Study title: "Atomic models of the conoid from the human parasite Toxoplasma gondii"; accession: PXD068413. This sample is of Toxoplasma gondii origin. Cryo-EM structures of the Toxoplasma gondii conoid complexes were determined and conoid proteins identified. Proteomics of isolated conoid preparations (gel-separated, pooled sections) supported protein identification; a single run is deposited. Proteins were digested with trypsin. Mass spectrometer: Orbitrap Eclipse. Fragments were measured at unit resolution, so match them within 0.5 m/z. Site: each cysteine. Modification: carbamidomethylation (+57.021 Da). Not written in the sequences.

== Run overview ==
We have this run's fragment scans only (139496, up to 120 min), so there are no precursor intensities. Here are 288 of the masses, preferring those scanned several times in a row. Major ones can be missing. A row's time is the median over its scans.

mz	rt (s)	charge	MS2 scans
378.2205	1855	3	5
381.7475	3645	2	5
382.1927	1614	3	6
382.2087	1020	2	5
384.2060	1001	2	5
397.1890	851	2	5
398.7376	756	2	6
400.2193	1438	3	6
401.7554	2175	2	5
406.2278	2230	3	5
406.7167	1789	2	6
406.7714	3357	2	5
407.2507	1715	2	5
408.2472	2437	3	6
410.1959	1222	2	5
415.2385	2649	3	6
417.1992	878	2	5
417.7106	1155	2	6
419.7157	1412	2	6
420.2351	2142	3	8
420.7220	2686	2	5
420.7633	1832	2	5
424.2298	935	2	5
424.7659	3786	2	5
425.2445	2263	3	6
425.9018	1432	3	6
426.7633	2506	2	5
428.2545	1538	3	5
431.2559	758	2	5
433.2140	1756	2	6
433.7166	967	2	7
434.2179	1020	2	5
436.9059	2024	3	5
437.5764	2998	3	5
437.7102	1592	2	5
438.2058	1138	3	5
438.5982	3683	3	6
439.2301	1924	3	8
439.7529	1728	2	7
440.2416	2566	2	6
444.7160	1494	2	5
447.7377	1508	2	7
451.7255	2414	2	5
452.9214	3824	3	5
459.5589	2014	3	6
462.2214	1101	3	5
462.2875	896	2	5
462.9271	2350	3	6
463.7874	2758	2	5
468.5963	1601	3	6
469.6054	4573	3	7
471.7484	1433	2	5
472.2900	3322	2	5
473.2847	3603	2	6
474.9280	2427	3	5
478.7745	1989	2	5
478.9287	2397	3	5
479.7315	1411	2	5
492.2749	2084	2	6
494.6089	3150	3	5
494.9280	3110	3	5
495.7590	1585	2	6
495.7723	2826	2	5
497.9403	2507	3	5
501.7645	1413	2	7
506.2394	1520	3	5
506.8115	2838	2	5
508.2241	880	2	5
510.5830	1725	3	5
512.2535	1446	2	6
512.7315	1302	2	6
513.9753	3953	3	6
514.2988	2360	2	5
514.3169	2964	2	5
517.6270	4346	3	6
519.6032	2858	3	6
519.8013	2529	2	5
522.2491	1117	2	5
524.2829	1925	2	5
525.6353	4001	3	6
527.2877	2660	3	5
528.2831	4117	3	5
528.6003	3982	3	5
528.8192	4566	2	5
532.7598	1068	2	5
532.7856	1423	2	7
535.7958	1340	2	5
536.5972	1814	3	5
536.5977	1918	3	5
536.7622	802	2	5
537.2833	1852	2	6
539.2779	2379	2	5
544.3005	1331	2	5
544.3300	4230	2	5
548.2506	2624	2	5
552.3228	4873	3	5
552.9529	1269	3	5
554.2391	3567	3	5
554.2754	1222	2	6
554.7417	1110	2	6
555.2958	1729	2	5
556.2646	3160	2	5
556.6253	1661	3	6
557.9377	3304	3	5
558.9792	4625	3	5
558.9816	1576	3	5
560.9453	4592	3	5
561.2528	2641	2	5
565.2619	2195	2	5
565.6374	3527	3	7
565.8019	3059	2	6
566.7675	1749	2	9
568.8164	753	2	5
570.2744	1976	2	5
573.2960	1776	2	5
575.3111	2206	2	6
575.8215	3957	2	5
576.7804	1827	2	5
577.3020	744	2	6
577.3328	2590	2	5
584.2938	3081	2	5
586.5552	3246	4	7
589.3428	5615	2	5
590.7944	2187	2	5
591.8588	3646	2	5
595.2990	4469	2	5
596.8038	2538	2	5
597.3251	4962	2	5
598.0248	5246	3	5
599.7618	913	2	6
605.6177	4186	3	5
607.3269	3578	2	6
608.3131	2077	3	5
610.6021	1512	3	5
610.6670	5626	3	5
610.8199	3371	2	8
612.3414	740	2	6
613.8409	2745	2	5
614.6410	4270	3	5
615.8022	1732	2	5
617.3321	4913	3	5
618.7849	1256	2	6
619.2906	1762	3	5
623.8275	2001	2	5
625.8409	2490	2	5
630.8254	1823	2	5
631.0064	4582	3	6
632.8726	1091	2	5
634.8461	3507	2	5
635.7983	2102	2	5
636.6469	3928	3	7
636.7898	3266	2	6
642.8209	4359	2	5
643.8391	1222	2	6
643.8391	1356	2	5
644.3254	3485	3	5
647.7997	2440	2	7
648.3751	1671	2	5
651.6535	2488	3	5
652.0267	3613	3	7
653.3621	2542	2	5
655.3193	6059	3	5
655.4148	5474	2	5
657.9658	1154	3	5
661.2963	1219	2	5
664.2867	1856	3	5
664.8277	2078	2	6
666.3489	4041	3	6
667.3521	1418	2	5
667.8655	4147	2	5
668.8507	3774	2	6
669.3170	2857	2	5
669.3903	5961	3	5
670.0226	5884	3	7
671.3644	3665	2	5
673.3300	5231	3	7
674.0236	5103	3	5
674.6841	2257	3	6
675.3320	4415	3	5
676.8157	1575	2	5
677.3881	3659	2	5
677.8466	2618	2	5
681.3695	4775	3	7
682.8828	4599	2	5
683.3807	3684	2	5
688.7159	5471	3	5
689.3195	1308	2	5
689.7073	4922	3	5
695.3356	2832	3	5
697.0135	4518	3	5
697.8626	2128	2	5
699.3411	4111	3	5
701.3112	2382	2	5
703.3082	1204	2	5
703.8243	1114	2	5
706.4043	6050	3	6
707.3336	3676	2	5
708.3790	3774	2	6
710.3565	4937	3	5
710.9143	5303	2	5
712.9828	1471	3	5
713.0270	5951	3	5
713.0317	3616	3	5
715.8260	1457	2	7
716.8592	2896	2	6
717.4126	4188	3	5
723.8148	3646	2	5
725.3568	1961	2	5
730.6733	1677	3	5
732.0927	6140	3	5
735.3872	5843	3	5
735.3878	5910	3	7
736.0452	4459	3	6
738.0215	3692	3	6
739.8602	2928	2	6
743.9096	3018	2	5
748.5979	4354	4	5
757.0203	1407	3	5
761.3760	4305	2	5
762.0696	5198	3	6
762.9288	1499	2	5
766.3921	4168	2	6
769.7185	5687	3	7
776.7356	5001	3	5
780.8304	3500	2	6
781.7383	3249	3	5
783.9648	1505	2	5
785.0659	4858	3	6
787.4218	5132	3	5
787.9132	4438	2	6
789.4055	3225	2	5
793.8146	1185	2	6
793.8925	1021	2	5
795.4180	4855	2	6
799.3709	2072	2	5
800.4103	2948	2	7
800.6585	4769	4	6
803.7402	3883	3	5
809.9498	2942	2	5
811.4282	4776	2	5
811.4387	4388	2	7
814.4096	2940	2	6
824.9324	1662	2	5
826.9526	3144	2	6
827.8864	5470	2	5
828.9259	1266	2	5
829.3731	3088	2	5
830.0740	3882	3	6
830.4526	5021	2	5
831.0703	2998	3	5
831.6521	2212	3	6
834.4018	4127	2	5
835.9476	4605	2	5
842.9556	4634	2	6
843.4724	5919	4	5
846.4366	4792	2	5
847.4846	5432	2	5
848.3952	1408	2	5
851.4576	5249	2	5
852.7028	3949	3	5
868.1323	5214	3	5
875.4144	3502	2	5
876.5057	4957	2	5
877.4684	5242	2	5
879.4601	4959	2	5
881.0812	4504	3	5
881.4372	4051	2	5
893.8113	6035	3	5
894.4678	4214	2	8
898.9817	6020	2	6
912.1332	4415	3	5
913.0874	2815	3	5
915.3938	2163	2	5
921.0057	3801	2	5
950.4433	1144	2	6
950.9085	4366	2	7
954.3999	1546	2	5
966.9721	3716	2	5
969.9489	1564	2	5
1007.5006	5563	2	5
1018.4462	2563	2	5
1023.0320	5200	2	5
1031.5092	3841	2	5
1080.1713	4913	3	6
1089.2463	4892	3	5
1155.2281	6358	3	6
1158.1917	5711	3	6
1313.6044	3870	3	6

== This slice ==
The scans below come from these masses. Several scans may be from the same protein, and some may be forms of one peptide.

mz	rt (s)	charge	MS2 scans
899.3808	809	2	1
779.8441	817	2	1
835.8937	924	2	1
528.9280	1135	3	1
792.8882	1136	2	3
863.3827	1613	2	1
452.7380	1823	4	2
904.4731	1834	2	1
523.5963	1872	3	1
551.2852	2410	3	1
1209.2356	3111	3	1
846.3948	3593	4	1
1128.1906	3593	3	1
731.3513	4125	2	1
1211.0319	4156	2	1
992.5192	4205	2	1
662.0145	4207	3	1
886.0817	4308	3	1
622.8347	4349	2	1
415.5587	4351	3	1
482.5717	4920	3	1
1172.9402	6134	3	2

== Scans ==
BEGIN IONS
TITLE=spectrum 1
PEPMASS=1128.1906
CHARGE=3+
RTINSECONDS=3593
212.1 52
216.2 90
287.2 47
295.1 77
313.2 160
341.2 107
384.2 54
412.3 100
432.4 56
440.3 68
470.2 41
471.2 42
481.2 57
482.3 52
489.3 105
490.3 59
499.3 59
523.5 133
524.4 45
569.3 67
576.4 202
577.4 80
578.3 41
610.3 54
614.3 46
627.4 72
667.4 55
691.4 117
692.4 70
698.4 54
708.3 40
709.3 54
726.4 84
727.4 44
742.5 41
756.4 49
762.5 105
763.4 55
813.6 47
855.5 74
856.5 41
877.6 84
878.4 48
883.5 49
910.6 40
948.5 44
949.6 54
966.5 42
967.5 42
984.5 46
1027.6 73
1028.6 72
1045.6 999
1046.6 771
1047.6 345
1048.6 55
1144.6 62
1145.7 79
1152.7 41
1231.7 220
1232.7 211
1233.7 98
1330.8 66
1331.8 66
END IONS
Labelled peaks:
y(4)	432.4
y(5) +G	489.3
y(6) +S	576.4
y(7) +D	691.4
y(8) +A	762.5
y(9) +D	877.6
y(10) +A	948.5
y(11) +P	1045.6
y(11)^2	523.5
y(12) +V	1144.6
y(13) +S	1231.7
y(14) +V	1330.8
b(2) +TN	216.2
b(3) +A	287.2
b(4) +P	384.2
b(6) +NE	627.4
b(7) +V	726.4
b(8) +E	855.5
b(9) +E	984.5
b(6)-NH3	610.3
b(9)-H2O	966.5
b(11)-NH3	1152.7
b(18)-H2O^2	910.6
y(6) isotope	577.4
b(7) isotope	727.4
y(8) isotope	763.4
y(9) isotope	878.4
y(11) isotope	1046.6
y(13) isotope	1232.7
y(14) isotope	1331.8
Possible identities:
* TNAPNEVEEGQQLGADSPSQVSVPADADSGPTSK (very high)
Protein: Perforin-like protein PLP1 (TGRH88_034900, A0A7J6K722)

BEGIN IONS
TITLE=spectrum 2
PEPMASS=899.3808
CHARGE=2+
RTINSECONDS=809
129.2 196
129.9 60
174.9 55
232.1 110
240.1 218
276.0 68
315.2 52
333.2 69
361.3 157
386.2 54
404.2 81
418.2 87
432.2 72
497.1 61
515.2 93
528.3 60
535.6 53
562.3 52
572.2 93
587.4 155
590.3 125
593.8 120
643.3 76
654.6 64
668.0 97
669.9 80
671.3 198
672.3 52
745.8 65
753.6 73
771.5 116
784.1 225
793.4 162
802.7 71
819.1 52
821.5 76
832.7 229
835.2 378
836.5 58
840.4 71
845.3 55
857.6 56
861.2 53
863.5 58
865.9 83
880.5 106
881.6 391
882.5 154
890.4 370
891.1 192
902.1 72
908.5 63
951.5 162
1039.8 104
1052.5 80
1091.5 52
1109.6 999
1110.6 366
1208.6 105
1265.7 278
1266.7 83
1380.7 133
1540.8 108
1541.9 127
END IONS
Labelled peaks:
y(2) +GR	232.1
y(3) +E	361.3
y(7)	793.4
y(8) +S	880.5
y(9) +A	951.5
y(10) +T	1052.5
y(11) +G	1109.6
y(12) +V	1208.6
y(13) +G	1265.7
y(14) +D	1380.7
y(15) +C	1540.8
y(16)^2 +K	835.2
b(3) +EKC	418.2
b(5) +DG	590.3
b(15)^2	784.1
y(8)-NH3	863.5
y(11)-H2O	1091.5
b(2)-H2O	240.1
b(4)-H2O	515.2
b(5)-H2O	572.2
b(6)-H2O	671.3
a(5)	562.3
parent-H2O^2	890.4
y(11) isotope	1110.6
y(13) isotope	1266.7
y(15) isotope	1541.9
Possible identities:
* EKCDGVGTASSETDEGR (very high)
Protein: Perforin-like protein PLP1 (TGRH88_034900, A0A7J6K722)

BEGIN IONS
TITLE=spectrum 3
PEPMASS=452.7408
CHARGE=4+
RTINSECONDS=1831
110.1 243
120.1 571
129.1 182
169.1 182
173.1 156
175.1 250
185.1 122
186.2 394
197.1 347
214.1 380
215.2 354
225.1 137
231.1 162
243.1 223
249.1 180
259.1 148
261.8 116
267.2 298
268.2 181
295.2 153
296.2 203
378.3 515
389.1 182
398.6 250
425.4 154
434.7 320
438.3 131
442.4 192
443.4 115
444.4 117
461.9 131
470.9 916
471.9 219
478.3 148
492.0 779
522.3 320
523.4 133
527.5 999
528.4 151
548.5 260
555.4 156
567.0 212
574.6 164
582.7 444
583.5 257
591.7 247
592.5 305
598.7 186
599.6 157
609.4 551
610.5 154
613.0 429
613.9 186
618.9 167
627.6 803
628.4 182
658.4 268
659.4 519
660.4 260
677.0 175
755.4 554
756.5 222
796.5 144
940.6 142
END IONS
Labelled peaks:
y(1) +R	175.1
y(6)	659.4
y(7) +H	796.5
y(8)^2 +S	442.4
y(9) +G	940.6
y(9)^2	470.9
y(10)^2 +L	527.5
y(11)^2 +E	591.7
y(12)^2 +A	627.6
y(13)^2 +V	677.0
b(2) +EL	243.1
b(5) +VNV	555.4
b(7) +AE	755.4
b(8)^2 +L	434.7
b(2)-H2O	225.1
b(4)-H2O	438.3
H immonium	110.1
y(6) isotope	660.4
b(7) isotope	756.5
Possible identities:
* ELVNVAELGSHGNANKR (very high)
Protein: Perforin-like protein PLP1 (TGRH88_034900, A0A7J6K722)

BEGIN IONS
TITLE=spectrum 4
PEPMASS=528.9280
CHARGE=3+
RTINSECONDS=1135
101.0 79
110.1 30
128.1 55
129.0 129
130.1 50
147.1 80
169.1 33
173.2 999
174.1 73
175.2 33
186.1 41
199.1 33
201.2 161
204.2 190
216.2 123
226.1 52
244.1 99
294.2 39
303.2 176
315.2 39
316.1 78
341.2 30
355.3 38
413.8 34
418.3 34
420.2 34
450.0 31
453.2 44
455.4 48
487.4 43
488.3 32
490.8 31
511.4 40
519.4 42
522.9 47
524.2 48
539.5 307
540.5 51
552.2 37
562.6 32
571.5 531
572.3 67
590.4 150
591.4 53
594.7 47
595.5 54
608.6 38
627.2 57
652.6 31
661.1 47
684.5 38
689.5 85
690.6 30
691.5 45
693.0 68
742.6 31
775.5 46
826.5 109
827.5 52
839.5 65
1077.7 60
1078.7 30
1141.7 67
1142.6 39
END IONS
Labelled peaks:
y(1) +K	147.1
y(2) +G	204.2
y(3) +V	303.2
y(4) +D	418.3
y(5) +T	519.4
y(6) +A	590.4
y(7) +V	689.5
y(8) +H	826.5
y(8)^2	413.8
y(9)^2 +M(ox)	487.4
y(11) +PA	1141.7
y(11)^2	571.5
y(13)^2 +NE	693.0
y(14)^2 +V	742.6
b(2) +TV	201.2
b(3) +N	315.2
b(13)^2	691.5
y(1)-H2O	129.0
a(2)	173.2
H immonium	110.1
y(6) isotope	591.4
y(7) isotope	690.6
y(8) isotope	827.5
y(11) isotope	1142.6
Possible identities:
* TVNEPAM(ox)HVATDVGK (very high)
Protein: Perforin-like protein PLP1 (TGRH88_034900, A0A7J6K722)

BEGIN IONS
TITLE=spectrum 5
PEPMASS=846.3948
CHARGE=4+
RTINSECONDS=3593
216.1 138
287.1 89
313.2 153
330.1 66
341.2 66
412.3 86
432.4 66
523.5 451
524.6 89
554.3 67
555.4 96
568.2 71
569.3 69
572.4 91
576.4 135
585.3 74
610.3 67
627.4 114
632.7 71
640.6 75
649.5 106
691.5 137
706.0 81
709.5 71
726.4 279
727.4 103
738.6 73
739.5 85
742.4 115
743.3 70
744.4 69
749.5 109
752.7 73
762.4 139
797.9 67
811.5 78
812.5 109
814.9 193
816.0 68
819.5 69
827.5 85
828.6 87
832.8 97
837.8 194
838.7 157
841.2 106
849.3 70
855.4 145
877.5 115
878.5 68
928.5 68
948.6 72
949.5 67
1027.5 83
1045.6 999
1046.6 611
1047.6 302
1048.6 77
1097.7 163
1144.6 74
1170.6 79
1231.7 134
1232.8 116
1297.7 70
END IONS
The same neutral mass as scan 1, in a different charge state and at about the same time. Shared peaks include scan 1's y(7), y(8), y(9), y(10), y(11), y(11)^2, y(12) and y(13).
Labelled peaks:
y(4)	432.4
y(6) +SG	576.4
y(7) +D	691.5
y(8) +A	762.4
y(9) +D	877.5
y(10) +A	948.6
y(11) +P	1045.6
y(11)^2	523.5
y(12) +V	1144.6
y(13) +S	1231.7
b(2) +TN	216.1
b(3) +A	287.1
b(6) +PNE	627.4
b(7) +V	726.4
b(8) +E	855.4
b(12)	1297.7
b(12)^2	649.5
b(13)^2 +L	706.0
b(6)-NH3	610.3
b(7)-NH3	709.5
a(8) or b(16)^2	827.5
b(7) isotope	727.4
y(9) isotope	878.5
y(11) isotope	1046.6
y(13) isotope	1232.8
Possible identities:
* TNAPNEVEEGQQLGADSPSQVSVPADADSGPTSK (high)
Protein: Perforin-like protein PLP1 (TGRH88_034900, A0A7J6K722)

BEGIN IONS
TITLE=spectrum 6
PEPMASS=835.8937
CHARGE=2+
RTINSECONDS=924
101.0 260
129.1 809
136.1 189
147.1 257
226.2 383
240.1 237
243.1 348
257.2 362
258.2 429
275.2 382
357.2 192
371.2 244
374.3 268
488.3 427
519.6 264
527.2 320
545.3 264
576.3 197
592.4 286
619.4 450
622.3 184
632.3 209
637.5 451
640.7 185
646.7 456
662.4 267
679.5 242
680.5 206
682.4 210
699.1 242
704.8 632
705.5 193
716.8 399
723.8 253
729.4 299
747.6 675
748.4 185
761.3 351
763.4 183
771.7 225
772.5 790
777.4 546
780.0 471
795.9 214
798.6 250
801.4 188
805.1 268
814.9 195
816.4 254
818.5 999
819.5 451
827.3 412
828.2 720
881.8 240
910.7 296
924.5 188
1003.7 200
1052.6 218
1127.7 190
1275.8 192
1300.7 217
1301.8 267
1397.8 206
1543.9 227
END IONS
Labelled peaks:
y(1) +K	147.1
y(2) +Q	275.2
y(3) +V	374.3
y(4) +N	488.3
y(5) +M	619.4
y(6) +Q	747.6
y(11)	1300.7
b(2) +KN	243.1
b(3) +Q	371.2
b(5) +SS	545.3
b(6) +S	632.3
b(7) +E	761.3
b(8) +Y	924.5
b(9) +Q	1052.6
b(10)^2 +M	592.4
y(1)-H2O	129.1
y(2)-H2O	257.2
y(2)-NH3	258.2
y(3)-NH3	357.2
y(6)-H2O	729.4
b(2)-NH3	226.2
a(1)	101.0
b(5)-H2O or b(9)^2	527.2
parent-H2O^2	827.3
Y immonium	136.1
y(6) isotope	748.4
Possible identities:
* KNQSSSEYQMNVQK (very high)
Protein: Perforin-like protein PLP1 (TGRH88_034900, A0A7J6K722)

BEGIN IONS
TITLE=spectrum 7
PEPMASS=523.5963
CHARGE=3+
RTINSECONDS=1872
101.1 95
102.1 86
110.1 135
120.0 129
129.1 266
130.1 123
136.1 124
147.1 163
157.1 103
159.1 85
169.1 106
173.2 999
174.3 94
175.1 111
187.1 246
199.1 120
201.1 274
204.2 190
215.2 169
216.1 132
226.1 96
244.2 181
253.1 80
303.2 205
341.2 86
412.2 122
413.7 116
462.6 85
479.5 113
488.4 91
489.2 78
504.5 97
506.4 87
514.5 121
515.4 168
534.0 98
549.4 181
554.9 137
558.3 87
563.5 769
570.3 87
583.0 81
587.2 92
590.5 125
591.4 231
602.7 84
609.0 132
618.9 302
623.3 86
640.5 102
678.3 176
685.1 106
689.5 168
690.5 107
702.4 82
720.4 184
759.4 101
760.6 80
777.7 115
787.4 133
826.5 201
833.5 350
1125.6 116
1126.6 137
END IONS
Relative to scan 4, this peptide measures about 16.00 Da lighter. Recurring here: that scan's b(2), y(1), y(2), y(3), y(6), y(7) and y(8). Moved by the same mass, divided by the ion's charge: scan 4's y(9)^2 to 479.5, y(11) to 1125.6, y(11)^2 to 563.5, y(13)^2 to 685.1.
Labelled peaks:
y(1) +K	147.1
y(2) +G	204.2
y(3) +V	303.2
y(6) +ATD	590.5
y(7) +V	689.5
y(8) +H	826.5
y(9)^2 +M	479.5
y(11) +PA	1125.6
y(11)^2	563.5
y(13)^2 +NE	685.1
b(2) +TV	201.1
y(1)-H2O	129.1
y(2)-NH3	187.1
y(12)-H2O^2	618.9
a(2)	173.2
H immonium	110.1
Possible identities:
* TVNEPAMHVATDVGK (very high)
Protein: Perforin-like protein PLP1 (TGRH88_034900, A0A7J6K722)

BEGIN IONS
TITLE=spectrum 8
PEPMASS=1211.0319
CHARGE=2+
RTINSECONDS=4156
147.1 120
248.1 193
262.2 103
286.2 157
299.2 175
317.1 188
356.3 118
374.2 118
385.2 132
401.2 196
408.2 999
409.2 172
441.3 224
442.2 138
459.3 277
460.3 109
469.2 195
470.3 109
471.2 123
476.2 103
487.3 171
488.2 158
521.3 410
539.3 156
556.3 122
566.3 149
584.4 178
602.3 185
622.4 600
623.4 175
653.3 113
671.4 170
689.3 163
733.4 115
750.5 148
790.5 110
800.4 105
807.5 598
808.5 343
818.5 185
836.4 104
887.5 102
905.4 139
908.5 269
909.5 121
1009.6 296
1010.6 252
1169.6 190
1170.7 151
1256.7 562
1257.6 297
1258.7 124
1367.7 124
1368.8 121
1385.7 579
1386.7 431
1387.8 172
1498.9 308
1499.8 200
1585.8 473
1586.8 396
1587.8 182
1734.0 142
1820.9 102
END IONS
Labelled peaks:
y(1) +K	147.1
y(2) +T	248.1
y(3) +C	408.2
y(4) +I	521.3
y(5) +T	622.4
y(6) +Q	750.5
y(7) +G	807.5
y(8) +T	908.5
y(9) +T	1009.6
y(10) +C	1169.6
y(11) +S	1256.7
y(12) +E	1385.7
y(13) +I	1498.9
y(14) +S	1585.8
b(4)	317.1
b(5) +G	374.2
b(6) +L	487.3
b(7) +D	602.3
b(8) +S	689.3
b(9) +F	836.4
y(6)-NH3	733.4
y(7)-NH3	790.5
y(12)-H2O	1367.7
b(4)-H2O	299.2
b(5)-H2O	356.3
b(6)-H2O	469.2
b(7)-H2O	584.4
b(8)-H2O	671.4
b(9)-H2O	818.5
b(10)-H2O	905.4
a(6)	459.3
y(3) isotope	409.2
y(5) isotope	623.4
y(7) isotope	808.5
y(8) isotope	909.5
y(10) isotope	1170.7
y(11) isotope	1257.6
y(12)-H2O isotope	1368.8
y(12) isotope	1386.7
y(13) isotope	1499.8
y(14) isotope	1586.8
Possible identities:
* GGSDGLDSFSIESCTTGQTICTK (very high)
Protein: Perforin-like protein PLP1 (TGRH88_034900, A0A7J6K722)

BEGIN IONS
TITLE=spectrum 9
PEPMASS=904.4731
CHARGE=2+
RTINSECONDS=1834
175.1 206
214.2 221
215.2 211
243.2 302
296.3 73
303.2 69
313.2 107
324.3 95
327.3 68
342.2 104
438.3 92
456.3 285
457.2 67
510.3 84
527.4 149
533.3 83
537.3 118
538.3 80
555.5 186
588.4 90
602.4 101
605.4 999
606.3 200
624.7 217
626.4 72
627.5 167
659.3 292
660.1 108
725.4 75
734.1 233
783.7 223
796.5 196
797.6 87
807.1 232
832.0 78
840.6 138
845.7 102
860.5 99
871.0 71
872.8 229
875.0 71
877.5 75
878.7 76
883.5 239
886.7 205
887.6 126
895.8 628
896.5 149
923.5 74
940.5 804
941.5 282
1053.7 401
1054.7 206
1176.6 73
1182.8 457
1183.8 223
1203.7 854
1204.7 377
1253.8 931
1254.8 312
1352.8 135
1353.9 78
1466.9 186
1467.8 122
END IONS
The same neutral mass as scan 3, at another charge and at about the same time. Recurring here: scan 3's b(2), b(5), y(1), y(6), y(7), y(9) and y(12)^2.
Labelled peaks:
y(1) +R	175.1
y(2) +K	303.2
y(5) +NAN	602.4
y(6) +G	659.3
y(7) +H	796.5
y(8) +S	883.5
y(9) +G	940.5
y(10) +L	1053.7
y(11) +E	1182.8
y(12) +A	1253.8
y(12)^2	627.5
y(13) +V	1352.8
y(14) +N	1466.9
y(14)^2	734.1
y(15)^2 +V	783.7
b(2) +EL	243.2
b(3) +V	342.2
b(4) +N	456.3
b(5) +V	555.5
b(6) +A	626.4
y(9)-NH3	923.5
b(3)-H2O	324.3
b(4)-H2O	438.3
b(5)-H2O	537.3
a(5) or y(10)^2	527.4
parent-H2O^2	895.8
b(4) isotope	457.2
y(6) isotope	660.1
y(7) isotope	797.6
y(9) isotope	941.5
y(10) isotope	1054.7
y(11) isotope	1183.8
y(12) isotope	1254.8
y(13) isotope	1353.9
y(14) isotope	1467.8
Possible identities:
* ELVNVAELGSHGNANKR (very high)
Protein: Perforin-like protein PLP1 (TGRH88_034900, A0A7J6K722)

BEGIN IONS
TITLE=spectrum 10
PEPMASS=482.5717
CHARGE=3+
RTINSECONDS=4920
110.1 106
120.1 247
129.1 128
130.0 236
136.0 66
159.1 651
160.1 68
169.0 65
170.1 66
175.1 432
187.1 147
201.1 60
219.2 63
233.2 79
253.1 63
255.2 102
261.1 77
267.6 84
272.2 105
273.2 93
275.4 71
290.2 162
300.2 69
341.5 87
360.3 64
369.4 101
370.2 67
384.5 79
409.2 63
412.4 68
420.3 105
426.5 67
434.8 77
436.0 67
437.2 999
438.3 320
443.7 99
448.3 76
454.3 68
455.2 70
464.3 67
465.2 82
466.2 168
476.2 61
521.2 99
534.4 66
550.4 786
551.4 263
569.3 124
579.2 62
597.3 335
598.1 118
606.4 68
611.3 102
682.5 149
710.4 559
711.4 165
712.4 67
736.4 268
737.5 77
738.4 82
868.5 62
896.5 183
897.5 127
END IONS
Labelled peaks:
y(1) +R	175.1
y(2) +D	290.2
y(3) +F	437.2
y(3)^2	219.2
y(4) +L	550.4
y(5) +W	736.4
b(3) +GVD	272.2
b(4) +H	409.2
b(5) +G	466.2
b(6) +M	597.3
b(7) +L	710.4
b(8) +W	896.5
y(3)-NH3	420.3
b(5)-H2O	448.3
a(2)	129.1
H immonium	110.1
F immonium	120.1
W immonium	159.1
y(3) isotope	438.3
y(4) isotope	551.4
b(6) isotope	598.1
b(7) isotope	711.4
y(5) isotope	737.5
b(8) isotope	897.5
Possible identities:
* GVDHGMLWLFDR (very high)
Protein: Perforin-like protein PLP1 (TGRH88_034900, A0A7J6K722)

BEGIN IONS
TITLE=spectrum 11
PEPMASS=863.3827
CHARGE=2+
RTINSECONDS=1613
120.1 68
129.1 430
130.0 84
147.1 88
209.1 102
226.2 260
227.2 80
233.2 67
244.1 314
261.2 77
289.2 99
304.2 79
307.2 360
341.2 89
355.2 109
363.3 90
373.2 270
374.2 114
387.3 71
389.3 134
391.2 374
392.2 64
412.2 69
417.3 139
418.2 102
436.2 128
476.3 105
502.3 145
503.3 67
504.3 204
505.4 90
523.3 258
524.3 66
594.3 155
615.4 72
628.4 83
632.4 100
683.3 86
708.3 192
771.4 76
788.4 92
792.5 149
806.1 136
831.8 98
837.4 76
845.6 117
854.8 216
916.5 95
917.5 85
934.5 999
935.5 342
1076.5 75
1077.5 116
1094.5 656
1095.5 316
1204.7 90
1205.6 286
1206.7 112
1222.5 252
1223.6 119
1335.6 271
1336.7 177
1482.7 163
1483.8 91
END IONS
Labelled peaks:
y(1) +K	147.1
y(2) +C	307.2
y(3) +E	436.2
y(4) +S	523.3
y(5) +A	594.3
y(6) +N	708.3
y(7) +E	837.4
y(8) +P	934.5
y(9) +C	1094.5
y(10) +Q	1222.5
y(11) +L	1335.6
y(12) +F	1482.7
y(13)^2 +K	806.1
b(2) +DK	244.1
b(3) +F	391.2
b(4) +L	504.3
b(5) +Q	632.4
b(6) +C	792.5
y(1)-H2O	129.1
y(2)-H2O	289.2
y(8)-H2O	916.5
y(9)-H2O	1076.5
y(9)-NH3	1077.5
y(10)-NH3	1205.6
b(2)-H2O	226.2
b(3)-H2O	373.2
b(5)-NH3	615.4
a(3)	363.3
a(4)	476.3
F immonium	120.1
b(3) isotope	392.2
b(4) isotope	505.4
y(4) isotope	524.3
y(8) isotope	935.5
y(9) isotope	1095.5
y(10)-NH3 isotope	1206.7
y(10) isotope	1223.6
y(11) isotope	1336.7
y(12) isotope	1483.8
Possible identities:
* DKFLQCPENASECK (low)
* DKFIQCPENASECK (low)
Leucine and isoleucine cannot be told apart here.
Protein: Perforin-like protein PLP1 (TGRH88_034900, A0A7J6K722)

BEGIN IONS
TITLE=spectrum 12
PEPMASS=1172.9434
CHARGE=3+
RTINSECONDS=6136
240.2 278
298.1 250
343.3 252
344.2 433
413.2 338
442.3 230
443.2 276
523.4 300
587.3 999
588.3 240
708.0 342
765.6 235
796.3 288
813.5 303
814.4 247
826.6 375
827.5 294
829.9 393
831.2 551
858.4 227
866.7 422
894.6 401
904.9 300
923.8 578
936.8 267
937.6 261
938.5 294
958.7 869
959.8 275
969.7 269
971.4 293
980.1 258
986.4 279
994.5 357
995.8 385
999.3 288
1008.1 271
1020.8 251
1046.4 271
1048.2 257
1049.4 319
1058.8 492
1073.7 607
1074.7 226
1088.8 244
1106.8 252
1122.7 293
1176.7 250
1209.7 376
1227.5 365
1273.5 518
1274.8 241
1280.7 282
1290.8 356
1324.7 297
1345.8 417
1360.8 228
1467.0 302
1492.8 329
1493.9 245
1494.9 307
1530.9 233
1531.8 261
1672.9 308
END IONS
Labelled peaks:
y(3) +PVK	343.3
y(5) +PM(ox)	587.3
y(11)	1273.5
y(13) +WA	1530.9
y(15) +AA	1672.9
y(31)^3	1058.8
b(3) +ETL	344.2
b(4) +V	443.2
b(8)	826.6
b(10) +PP	1020.8
b(13) +GNV	1290.8
b(15) +SD	1492.8
b(17)^2 +PA	831.2
b(18)^2 +A	866.7
b(23)^2	1122.7
b(14)-NH3	1360.8
y(8) or b(20)^2	958.7
y(5) isotope	588.3
b(15) isotope	1493.9
y(13) isotope	1531.8
Possible identities:
* ETLVIGGRPPGNVSDPAALAAWADTVEELPM(ox)PVK (high)
Protein: Perforin-like protein PLP1 (TGRH88_034900, A0A7J6K722)

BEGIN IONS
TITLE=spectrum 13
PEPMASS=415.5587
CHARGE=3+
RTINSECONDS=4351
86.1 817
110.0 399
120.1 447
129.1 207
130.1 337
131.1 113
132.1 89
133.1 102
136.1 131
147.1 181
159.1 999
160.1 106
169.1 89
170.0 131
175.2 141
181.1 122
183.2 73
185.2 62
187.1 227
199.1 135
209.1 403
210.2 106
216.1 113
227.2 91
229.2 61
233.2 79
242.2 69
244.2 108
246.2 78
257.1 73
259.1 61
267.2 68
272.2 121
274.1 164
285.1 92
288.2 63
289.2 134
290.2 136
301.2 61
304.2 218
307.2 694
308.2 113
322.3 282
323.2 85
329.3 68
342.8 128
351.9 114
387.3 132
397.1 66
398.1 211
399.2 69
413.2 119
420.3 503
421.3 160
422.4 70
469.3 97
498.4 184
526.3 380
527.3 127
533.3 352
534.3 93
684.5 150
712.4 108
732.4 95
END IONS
Labelled peaks:
y(1) +K	147.1
y(2) +C	307.2
y(3) +I	420.3
y(4) +I	533.3
y(4)^2	267.2
b(2) +HA	209.1
b(3) +L	322.3
b(4) +F	469.3
b(5) +G	526.3
b(6) +W	712.4
b(7)^2 +I	413.2
y(1)-H2O	129.1
y(1)-NH3	130.1
y(2)-H2O	289.2
b(3)-H2O	304.2
a(2)	181.1
L/I immonium	86.1
H immonium	110.0
F immonium	120.1
W immonium	159.1
y(3) isotope	421.3
b(5) isotope	527.3
y(4) isotope	534.3
Possible identities:
* HALFGWIICK (very high)
Protein: Perforin-like protein PLP1 (TGRH88_034900, A0A7J6K722)

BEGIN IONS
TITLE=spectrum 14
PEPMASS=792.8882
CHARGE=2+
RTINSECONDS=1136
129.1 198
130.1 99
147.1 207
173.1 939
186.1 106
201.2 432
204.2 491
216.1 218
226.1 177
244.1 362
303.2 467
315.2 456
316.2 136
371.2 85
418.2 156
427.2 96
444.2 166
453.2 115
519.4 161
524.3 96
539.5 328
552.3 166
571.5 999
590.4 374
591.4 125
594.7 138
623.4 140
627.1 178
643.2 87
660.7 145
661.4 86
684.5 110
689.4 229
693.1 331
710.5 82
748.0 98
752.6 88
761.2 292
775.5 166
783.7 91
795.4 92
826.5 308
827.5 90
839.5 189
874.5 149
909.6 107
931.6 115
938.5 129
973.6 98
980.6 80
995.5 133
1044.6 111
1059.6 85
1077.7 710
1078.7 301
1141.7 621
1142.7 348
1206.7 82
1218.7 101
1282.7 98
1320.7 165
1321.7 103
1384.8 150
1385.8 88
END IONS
Same neutral mass as scan 4, at another charge and at about the same time. Recurring here: that scan's y(4), y(5), y(6), y(7), y(8), y(11), y(11)^2 and y(13)^2.
Labelled peaks:
y(1) +K	147.1
y(2) +G	204.2
y(3) +V	303.2
y(4) +D	418.2
y(5) +T	519.4
y(6) +A	590.4
y(7) +V	689.4
y(8) +H	826.5
y(9) +M(ox)	973.6
y(10) +A	1044.6
y(11) +P	1141.7
y(11)^2	571.5
y(13) +NE	1384.8
y(13)^2	693.1
b(2) +TV	201.2
b(3) +N	315.2
b(4) +E	444.2
b(9)	995.5
b(12) +ATD	1282.7
y(1)-H2O	129.1
y(2)-H2O	186.1
b(4)-NH3	427.2
b(5)-NH3	524.3
a(2)	173.1
parent-H2O^2	783.7
y(6) isotope	591.4
y(8) isotope	827.5
y(11) isotope	1142.7
y(13) isotope	1385.8
Possible identities:
* TVNEPAM(ox)HVATDVGK (very high)
Protein: Perforin-like protein PLP1 (TGRH88_034900, A0A7J6K722)

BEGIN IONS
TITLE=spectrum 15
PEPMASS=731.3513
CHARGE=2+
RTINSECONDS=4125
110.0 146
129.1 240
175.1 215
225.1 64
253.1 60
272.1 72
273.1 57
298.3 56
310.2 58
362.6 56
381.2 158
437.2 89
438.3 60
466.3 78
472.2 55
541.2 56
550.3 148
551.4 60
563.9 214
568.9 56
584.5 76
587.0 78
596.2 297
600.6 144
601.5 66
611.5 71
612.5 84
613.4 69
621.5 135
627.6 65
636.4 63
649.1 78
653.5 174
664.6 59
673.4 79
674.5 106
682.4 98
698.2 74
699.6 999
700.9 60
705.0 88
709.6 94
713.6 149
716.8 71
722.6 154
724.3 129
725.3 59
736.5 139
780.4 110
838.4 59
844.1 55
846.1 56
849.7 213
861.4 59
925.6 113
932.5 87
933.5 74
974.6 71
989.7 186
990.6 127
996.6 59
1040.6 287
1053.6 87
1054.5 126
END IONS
Relative to scan 10, the neutral mass is about 15.99 Da heavier. The peaks in common include scan 10's b(5), y(1), y(3), y(4) and y(5).
Labelled peaks:
y(1) +R	175.1
y(3) +FD	437.2
y(4) +L	550.3
y(5) +W	736.5
y(6) +L	849.7
y(7) +M(ox)	996.6
y(8) +G	1053.6
y(10)^2 +DH	653.5
b(5)	466.3
a(2)	129.1
a(4)	381.2
parent-H2O^2	722.6
H immonium	110.0
y(4) isotope	551.4
Possible identities:
* GVDHGM(ox)LWLFDR (very high)
Protein: Perforin-like protein PLP1 (TGRH88_034900, A0A7J6K722)

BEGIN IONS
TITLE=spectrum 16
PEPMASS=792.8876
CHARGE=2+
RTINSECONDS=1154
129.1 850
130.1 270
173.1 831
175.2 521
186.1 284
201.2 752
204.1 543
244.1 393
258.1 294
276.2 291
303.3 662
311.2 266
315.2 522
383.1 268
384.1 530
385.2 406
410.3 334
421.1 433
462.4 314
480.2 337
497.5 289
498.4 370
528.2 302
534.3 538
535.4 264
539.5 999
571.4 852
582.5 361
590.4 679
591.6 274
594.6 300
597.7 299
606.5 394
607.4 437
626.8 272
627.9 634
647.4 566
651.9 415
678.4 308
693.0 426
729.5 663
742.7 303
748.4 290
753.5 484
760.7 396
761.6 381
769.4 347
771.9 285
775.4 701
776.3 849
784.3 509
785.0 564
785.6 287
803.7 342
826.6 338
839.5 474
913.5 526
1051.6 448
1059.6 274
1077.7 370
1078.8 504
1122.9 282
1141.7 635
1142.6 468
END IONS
The same precursor as scan 14 and at about the same time. Shared peaks include scan 14's b(3), y(2), y(3), y(6), y(8), y(11), y(11)^2 and y(13)^2.
Labelled peaks:
y(2) +GK	204.1
y(3) +V	303.3
y(6) +ATD	590.4
y(8) +HV	826.6
y(11) +PAM(ox)	1141.7
y(11)^2	571.4
y(13)^2 +NE	693.0
y(14)^2 +V	742.7
b(2) +TV	201.2
b(3) +N	315.2
y(2)-H2O	186.1
y(12)-H2O^2	626.8
a(2)	173.1
parent-H2O^2	784.3
y(6) isotope	591.6
y(11) isotope	1142.6
Possible identities:
* TVNEPAM(ox)HVATDVGK (very high)
Protein: Perforin-like protein PLP1 (TGRH88_034900, A0A7J6K722)

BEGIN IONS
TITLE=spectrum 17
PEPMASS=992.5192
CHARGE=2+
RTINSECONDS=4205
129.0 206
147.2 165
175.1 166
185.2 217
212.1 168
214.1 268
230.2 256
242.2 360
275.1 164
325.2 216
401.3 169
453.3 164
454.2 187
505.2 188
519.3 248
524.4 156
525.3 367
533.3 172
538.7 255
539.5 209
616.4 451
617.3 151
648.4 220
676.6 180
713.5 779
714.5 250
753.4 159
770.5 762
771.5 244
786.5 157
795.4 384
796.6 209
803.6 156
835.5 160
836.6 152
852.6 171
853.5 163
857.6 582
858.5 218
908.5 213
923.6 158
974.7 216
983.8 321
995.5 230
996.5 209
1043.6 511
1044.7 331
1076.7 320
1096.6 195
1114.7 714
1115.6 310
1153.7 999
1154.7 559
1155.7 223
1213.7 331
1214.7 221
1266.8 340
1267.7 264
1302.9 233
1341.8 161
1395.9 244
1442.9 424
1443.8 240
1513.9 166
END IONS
Labelled peaks:
y(1) +K	147.2
y(5)	519.3
y(6) +P	616.4
y(7) +P	713.5
y(8) +G	770.5
y(9) +S	857.6
y(10) +W	1043.6
y(11) +A	1114.7
y(12) +V	1213.7
y(13) +Q	1341.8
y(14) +T	1442.9
y(15) +A	1513.9
b(2) +QL	242.2
b(7)	771.5
b(11)	1214.7
y(11)-H2O	1096.6
b(3)-H2O	325.2
b(4)-H2O	453.3
b(4)-NH3	454.2
b(5)-H2O	524.4
b(5)-NH3	525.3
b(8)-H2O	852.6
b(9)-H2O	923.6
a(2)	214.1
b(7)-H2O or y(8)-NH3	753.4
parent-H2O^2	983.8
y(6) isotope	617.3
y(7) isotope	714.5
y(9) isotope	858.5
y(10) isotope	1044.7
y(11) isotope	1115.6
y(14) isotope	1443.8
Possible identities:
* QLTQATQVAWSGPPPGFAK (very high)
Protein: Perforin-like protein PLP1 (TGRH88_034900, A0A7J6K722)

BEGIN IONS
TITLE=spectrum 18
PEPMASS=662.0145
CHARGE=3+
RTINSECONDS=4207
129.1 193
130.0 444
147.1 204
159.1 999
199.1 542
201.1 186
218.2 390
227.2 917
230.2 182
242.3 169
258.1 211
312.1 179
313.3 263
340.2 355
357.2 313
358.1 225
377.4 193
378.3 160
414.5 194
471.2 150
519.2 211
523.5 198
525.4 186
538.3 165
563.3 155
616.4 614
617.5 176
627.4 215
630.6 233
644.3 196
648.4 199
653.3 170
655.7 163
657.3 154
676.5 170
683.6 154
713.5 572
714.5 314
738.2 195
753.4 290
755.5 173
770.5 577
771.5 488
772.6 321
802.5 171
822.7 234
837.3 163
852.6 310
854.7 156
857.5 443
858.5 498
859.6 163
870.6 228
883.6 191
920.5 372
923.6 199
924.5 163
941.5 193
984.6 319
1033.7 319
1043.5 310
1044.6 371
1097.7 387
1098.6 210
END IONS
The same neutral mass as scan 17, at another charge and at about the same time. Recurring here: that scan's b(2), y(1), y(5), y(6), y(7), y(8), y(9) and y(10).
Labelled peaks:
y(1) +K	147.1
y(2) +A	218.2
y(5) +PGF	519.2
y(6) +P	616.4
y(7) +P	713.5
y(8) +G	770.5
y(9) +S	857.5
y(10) +W	1043.5
b(2) +QL	242.3
b(8)	870.6
b(9) +A	941.5
y(1)-H2O	129.1
b(5)-NH3	525.4
b(12)-H2O^2	627.4
b(4) or b(9)^2	471.2
b(7)-H2O or y(8)-NH3	753.4
W immonium	159.1
y(6) isotope	617.5
y(7) isotope	714.5
Possible identities:
* QLTQATQVAWSGPPPGFAK (very high)
Protein: Perforin-like protein PLP1 (TGRH88_034900, A0A7J6K722)

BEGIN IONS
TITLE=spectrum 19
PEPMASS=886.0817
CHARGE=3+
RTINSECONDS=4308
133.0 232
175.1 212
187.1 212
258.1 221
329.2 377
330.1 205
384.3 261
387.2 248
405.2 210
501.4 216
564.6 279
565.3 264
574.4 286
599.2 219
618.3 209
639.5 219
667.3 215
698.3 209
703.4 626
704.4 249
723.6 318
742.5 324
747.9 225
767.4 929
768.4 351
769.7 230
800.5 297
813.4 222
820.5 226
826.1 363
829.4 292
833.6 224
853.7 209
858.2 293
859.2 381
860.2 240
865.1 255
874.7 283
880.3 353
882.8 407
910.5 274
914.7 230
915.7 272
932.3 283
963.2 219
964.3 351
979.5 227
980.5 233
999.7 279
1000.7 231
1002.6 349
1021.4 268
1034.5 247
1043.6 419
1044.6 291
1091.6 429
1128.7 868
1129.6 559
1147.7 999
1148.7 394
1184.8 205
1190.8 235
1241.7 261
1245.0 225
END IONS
Labelled peaks:
y(1) +R	175.1
y(11)^2	698.3
y(12)^2 +V	747.9
y(14)^2 +GY	858.2
y(15)^2 +L	914.7
y(16)^2 +V	964.3
b(2) +CP	258.1
b(3) +A	329.2
b(10)	999.7
b(14)^2	769.7
b(22)^2	1241.7
b(6)-H2O	599.2
a(1)	133.0
b(8) or y(13)^2	829.4
parent-H2O^3	880.3
Possible identities:
* CPANSSIVLGYVM(ox)EAHTNM(ox)QFVR (high)
Protein: Perforin-like protein PLP1 (TGRH88_034900, A0A7J6K722)

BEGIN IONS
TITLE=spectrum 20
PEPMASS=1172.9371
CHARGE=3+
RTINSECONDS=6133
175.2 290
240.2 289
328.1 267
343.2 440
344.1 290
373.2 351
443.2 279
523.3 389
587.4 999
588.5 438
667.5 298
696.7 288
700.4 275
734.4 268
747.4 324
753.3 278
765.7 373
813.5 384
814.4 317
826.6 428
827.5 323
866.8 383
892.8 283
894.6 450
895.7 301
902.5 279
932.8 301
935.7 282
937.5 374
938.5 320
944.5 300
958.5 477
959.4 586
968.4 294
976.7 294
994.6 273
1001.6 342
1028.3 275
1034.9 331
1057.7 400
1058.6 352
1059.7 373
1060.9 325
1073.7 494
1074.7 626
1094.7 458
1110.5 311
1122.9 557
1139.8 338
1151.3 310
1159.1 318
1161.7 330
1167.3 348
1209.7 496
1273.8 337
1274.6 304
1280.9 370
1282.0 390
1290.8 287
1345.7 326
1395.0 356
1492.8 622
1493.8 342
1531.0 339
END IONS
Same precursor as scan 12 and at about the same time. Shared peaks include scan 12's b(13), b(15), b(18)^2, b(23)^2, y(3), y(5), y(11) and y(13).
Labelled peaks:
y(3) +PVK	343.2
y(5) +PM(ox)	587.4
y(6) +L	700.4
y(8) +EE	958.5
y(9) +V	1057.7
y(11) +DT	1273.8
y(13) +WA	1531.0
b(4)	443.2
b(8)	826.6
b(13)	1290.8
b(15) +SD	1492.8
b(18)^2 +PAA	866.8
b(23)^2	1122.9
parent-H2O^3	1167.3
y(5) isotope	588.5
y(11) isotope	1274.6
b(15) isotope	1493.8
Possible identities:
* ETLVIGGRPPGNVSDPAALAAWADTVEELPM(ox)PVK (high)
Protein: Perforin-like protein PLP1 (TGRH88_034900, A0A7J6K722)

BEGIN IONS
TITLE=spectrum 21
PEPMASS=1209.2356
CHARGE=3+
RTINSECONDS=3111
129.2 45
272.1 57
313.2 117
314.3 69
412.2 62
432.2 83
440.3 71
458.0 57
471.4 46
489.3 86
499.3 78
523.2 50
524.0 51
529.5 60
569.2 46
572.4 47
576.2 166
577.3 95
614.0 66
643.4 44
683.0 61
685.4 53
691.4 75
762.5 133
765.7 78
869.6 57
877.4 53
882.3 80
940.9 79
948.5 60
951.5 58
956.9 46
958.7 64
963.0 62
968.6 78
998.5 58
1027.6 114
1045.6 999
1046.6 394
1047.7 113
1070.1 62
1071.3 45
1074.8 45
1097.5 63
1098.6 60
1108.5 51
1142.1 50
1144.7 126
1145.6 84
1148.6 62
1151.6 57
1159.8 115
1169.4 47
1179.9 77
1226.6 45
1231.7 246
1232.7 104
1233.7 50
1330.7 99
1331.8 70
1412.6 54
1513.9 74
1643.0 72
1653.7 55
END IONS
Labelled peaks:
y(4)	432.2
y(5) +G	489.3
y(6) +S	576.2
y(7) +D	691.4
y(8) +A	762.5
y(9) +D	877.4
y(11) +PA	1045.6
y(12) +V	1144.7
y(13) +S	1231.7
y(14) +V	1330.7
y(17) +PSQ	1643.0
y(20)^2 +ADS	958.7
b(5)	529.5
b(8) +PNE	869.6
b(9) +V	968.6
b(10) +E	1097.5
b(11) +E	1226.6
b(11)^2	614.0
y(1)-H2O	129.2
y(5)-H2O	471.4
y(11)-H2O	1027.6
b(4)-H2O	440.3
b(9)-NH3	951.5
y(11) isotope	1046.6
y(12) isotope	1145.6
y(13) isotope	1232.7
y(14) isotope	1331.8
Possible identities:
* NKTNAPNEVEEGQQLGADSPSQVSVPADADSGPTSK via the M+1 peak (high)
* NKTNAPNEVEEGQ(deam)QLGADSPSQVSVPADADSGPTSK (very low)
Deamidation and a 13C precursor both add about 1 Da.
Protein: Perforin-like protein PLP1 (TGRH88_034900, A0A7J6K722)

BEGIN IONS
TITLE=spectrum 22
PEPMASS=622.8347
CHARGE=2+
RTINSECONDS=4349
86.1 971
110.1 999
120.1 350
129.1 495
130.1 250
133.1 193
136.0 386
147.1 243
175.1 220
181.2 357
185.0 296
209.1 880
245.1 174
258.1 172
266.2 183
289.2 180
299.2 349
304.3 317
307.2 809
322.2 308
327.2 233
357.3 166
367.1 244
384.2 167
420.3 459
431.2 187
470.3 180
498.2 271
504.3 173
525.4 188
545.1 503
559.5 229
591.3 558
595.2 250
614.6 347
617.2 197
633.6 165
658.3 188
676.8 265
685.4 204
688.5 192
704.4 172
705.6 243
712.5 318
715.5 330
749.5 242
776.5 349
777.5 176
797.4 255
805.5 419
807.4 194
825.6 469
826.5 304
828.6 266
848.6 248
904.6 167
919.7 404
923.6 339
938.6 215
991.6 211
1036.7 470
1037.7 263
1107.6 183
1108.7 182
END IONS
Same neutral mass as scan 13, in a different charge state and at about the same time. Recurring here: scan 13's b(2), b(3), b(6), y(1), y(2) and y(3).
Labelled peaks:
y(1) +K	147.1
y(2) +C	307.2
y(3) +I	420.3
y(6) +GWI	776.5
y(7) +F	923.6
y(8) +L	1036.7
y(9) +A	1107.6
b(2) +HA	209.1
b(3) +L	322.2
b(6) +FGW	712.5
b(7) +I	825.6
b(8) +I	938.6
y(2)-H2O	289.2
b(3)-H2O	304.3
a(2)	181.2
L/I immonium	86.1
F immonium	120.1
y(6) isotope	777.5
b(7) isotope	826.5
y(8) isotope	1037.7
Possible identities:
* HALFGWIICK (very high)
Protein: Perforin-like protein PLP1 (TGRH88_034900, A0A7J6K722)

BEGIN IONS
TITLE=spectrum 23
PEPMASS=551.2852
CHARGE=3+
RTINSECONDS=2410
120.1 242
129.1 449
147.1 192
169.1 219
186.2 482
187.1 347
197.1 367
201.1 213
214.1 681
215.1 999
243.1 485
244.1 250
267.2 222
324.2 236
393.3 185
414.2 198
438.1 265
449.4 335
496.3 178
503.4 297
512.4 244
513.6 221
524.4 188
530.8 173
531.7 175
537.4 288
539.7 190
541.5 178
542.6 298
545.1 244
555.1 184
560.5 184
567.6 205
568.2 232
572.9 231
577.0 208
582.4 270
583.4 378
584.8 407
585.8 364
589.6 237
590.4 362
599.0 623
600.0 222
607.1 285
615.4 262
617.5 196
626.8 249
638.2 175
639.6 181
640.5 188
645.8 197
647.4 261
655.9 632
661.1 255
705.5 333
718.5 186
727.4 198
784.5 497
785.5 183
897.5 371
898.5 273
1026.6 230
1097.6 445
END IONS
Against scan 9, this peptide measures about 156.10 Da lighter. The peaks in common include that scan's b(2). Shifted by that mass: scan 9's y(2) to 147.1 (y(1) here), y(6) to 503.4 (y(5) here), y(7) to 640.5 (y(6) here), y(8) to 727.4 (y(7) here), y(9) to 784.5 (y(8) here).
Labelled peaks:
y(1) +K	147.1
y(5)	503.4
y(6) +H	640.5
y(7) +S	727.4
y(8) +G	784.5
y(9) +L	897.5
y(9)^2	449.4
y(10) +E	1026.6
y(11) +A	1097.6
y(12)^2 +V	599.0
y(13)^2 +N	655.9
y(14)^2 +V	705.5
b(2) +EL	243.1
b(13)^2	661.1
b(5)-H2O	537.4
a(2)	215.1
y(8) isotope	785.5
y(9) isotope	898.5
Possible identities:
* ELVNVAELGSHGNANK (very high)
Protein: Perforin-like protein PLP1 (TGRH88_034900, A0A7J6K722)

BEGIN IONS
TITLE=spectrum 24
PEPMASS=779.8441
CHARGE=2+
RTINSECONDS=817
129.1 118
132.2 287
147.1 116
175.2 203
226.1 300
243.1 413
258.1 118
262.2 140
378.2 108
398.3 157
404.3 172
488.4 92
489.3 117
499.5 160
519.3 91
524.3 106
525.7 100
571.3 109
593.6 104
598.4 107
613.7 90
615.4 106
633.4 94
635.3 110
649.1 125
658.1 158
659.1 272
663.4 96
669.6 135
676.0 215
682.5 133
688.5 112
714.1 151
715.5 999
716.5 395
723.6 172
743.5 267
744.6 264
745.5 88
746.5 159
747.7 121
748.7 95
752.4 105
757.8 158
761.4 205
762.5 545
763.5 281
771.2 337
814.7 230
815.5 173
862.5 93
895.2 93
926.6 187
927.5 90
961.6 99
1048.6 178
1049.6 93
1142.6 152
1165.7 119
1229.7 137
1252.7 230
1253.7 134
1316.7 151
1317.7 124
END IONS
Relative to scan 6, the neutral mass is about 112.10 Da lighter. Shared peaks include that scan's y(1) and y(4). Shifted by that mass: that scan's y(6) to 635.3 (y(5) here).
Labelled peaks:
y(1) +K	147.1
y(4) +NVQ	488.4
y(5) +M(ox)	635.3
y(7) +YQ	926.6
y(9) +SE	1142.6
y(10) +S	1229.7
y(11) +S	1316.7
y(11)^2	659.1
b(2) +NQ	243.1
b(6)	633.4
y(1)-H2O	129.1
y(2)-NH3	258.1
y(6)-NH3	746.5
b(2)-NH3	226.1
b(6)-H2O or y(10)^2	615.4
parent-H2O^2	771.2
y(7) isotope	927.5
y(11) isotope	1317.7
Possible identities:
* NQSSSEYQM(ox)NVQK (very high)
Protein: Perforin-like protein PLP1 (TGRH88_034900, A0A7J6K722)

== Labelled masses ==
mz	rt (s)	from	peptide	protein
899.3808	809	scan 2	EKCDGVGTASSETDEGR	Perforin-like protein PLP1 (A0A7J6K722)
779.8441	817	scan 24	NQSSSEYQM(ox)NVQK	Perforin-like protein PLP1 (A0A7J6K722)
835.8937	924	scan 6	KNQSSSEYQMNVQK	Perforin-like protein PLP1 (A0A7J6K722)
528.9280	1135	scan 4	TVNEPAM(ox)HVATDVGK	Perforin-like protein PLP1 (A0A7J6K722)
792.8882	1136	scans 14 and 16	TVNEPAM(ox)HVATDVGK	Perforin-like protein PLP1 (A0A7J6K722)
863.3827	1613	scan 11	DKFLQCPENASECK (I or L uncertain)	Perforin-like protein PLP1 (A0A7J6K722)
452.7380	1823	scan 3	ELVNVAELGSHGNANKR	Perforin-like protein PLP1 (A0A7J6K722)
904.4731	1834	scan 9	ELVNVAELGSHGNANKR	Perforin-like protein PLP1 (A0A7J6K722)
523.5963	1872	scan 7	TVNEPAMHVATDVGK	Perforin-like protein PLP1 (A0A7J6K722)
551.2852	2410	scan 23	ELVNVAELGSHGNANK	Perforin-like protein PLP1 (A0A7J6K722)
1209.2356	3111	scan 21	NKTNAPNEVEEGQQLGADSPSQVSVPADADSGPTSK via the M+1 peak	Perforin-like protein PLP1 (A0A7J6K722)
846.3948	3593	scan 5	TNAPNEVEEGQQLGADSPSQVSVPADADSGPTSK	Perforin-like protein PLP1 (A0A7J6K722)
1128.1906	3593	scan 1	TNAPNEVEEGQQLGADSPSQVSVPADADSGPTSK	Perforin-like protein PLP1 (A0A7J6K722)
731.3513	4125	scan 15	GVDHGM(ox)LWLFDR	Perforin-like protein PLP1 (A0A7J6K722)
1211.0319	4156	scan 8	GGSDGLDSFSIESCTTGQTICTK	Perforin-like protein PLP1 (A0A7J6K722)
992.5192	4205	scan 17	QLTQATQVAWSGPPPGFAK	Perforin-like protein PLP1 (A0A7J6K722)
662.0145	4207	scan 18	QLTQATQVAWSGPPPGFAK	Perforin-like protein PLP1 (A0A7J6K722)
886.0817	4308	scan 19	CPANSSIVLGYVM(ox)EAHTNM(ox)QFVR	Perforin-like protein PLP1 (A0A7J6K722)
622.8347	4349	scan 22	HALFGWIICK	Perforin-like protein PLP1 (A0A7J6K722)
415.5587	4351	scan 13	HALFGWIICK	Perforin-like protein PLP1 (A0A7J6K722)
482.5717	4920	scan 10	GVDHGMLWLFDR	Perforin-like protein PLP1 (A0A7J6K722)
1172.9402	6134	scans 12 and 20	ETLVIGGRPPGNVSDPAALAAWADTVEELPM(ox)PVK	Perforin-like protein PLP1 (A0A7J6K722)

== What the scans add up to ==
- Scans 1, 2, 3, 4, 5, 6, 7, 8, 9, 10, 11, 12, 13, 14, 15, 16, 17, 18, 19, 20, 21, 22, 23 and 24: 15 peptides of Perforin-like protein PLP1 (TGRH88_034900, A0A7J6K722). These scans cover residues 730-777, 826-844, 879-895, 944-966, 991-1007, 1019-1055, 1060-1096 and 1111-1146 of its 1161 residues.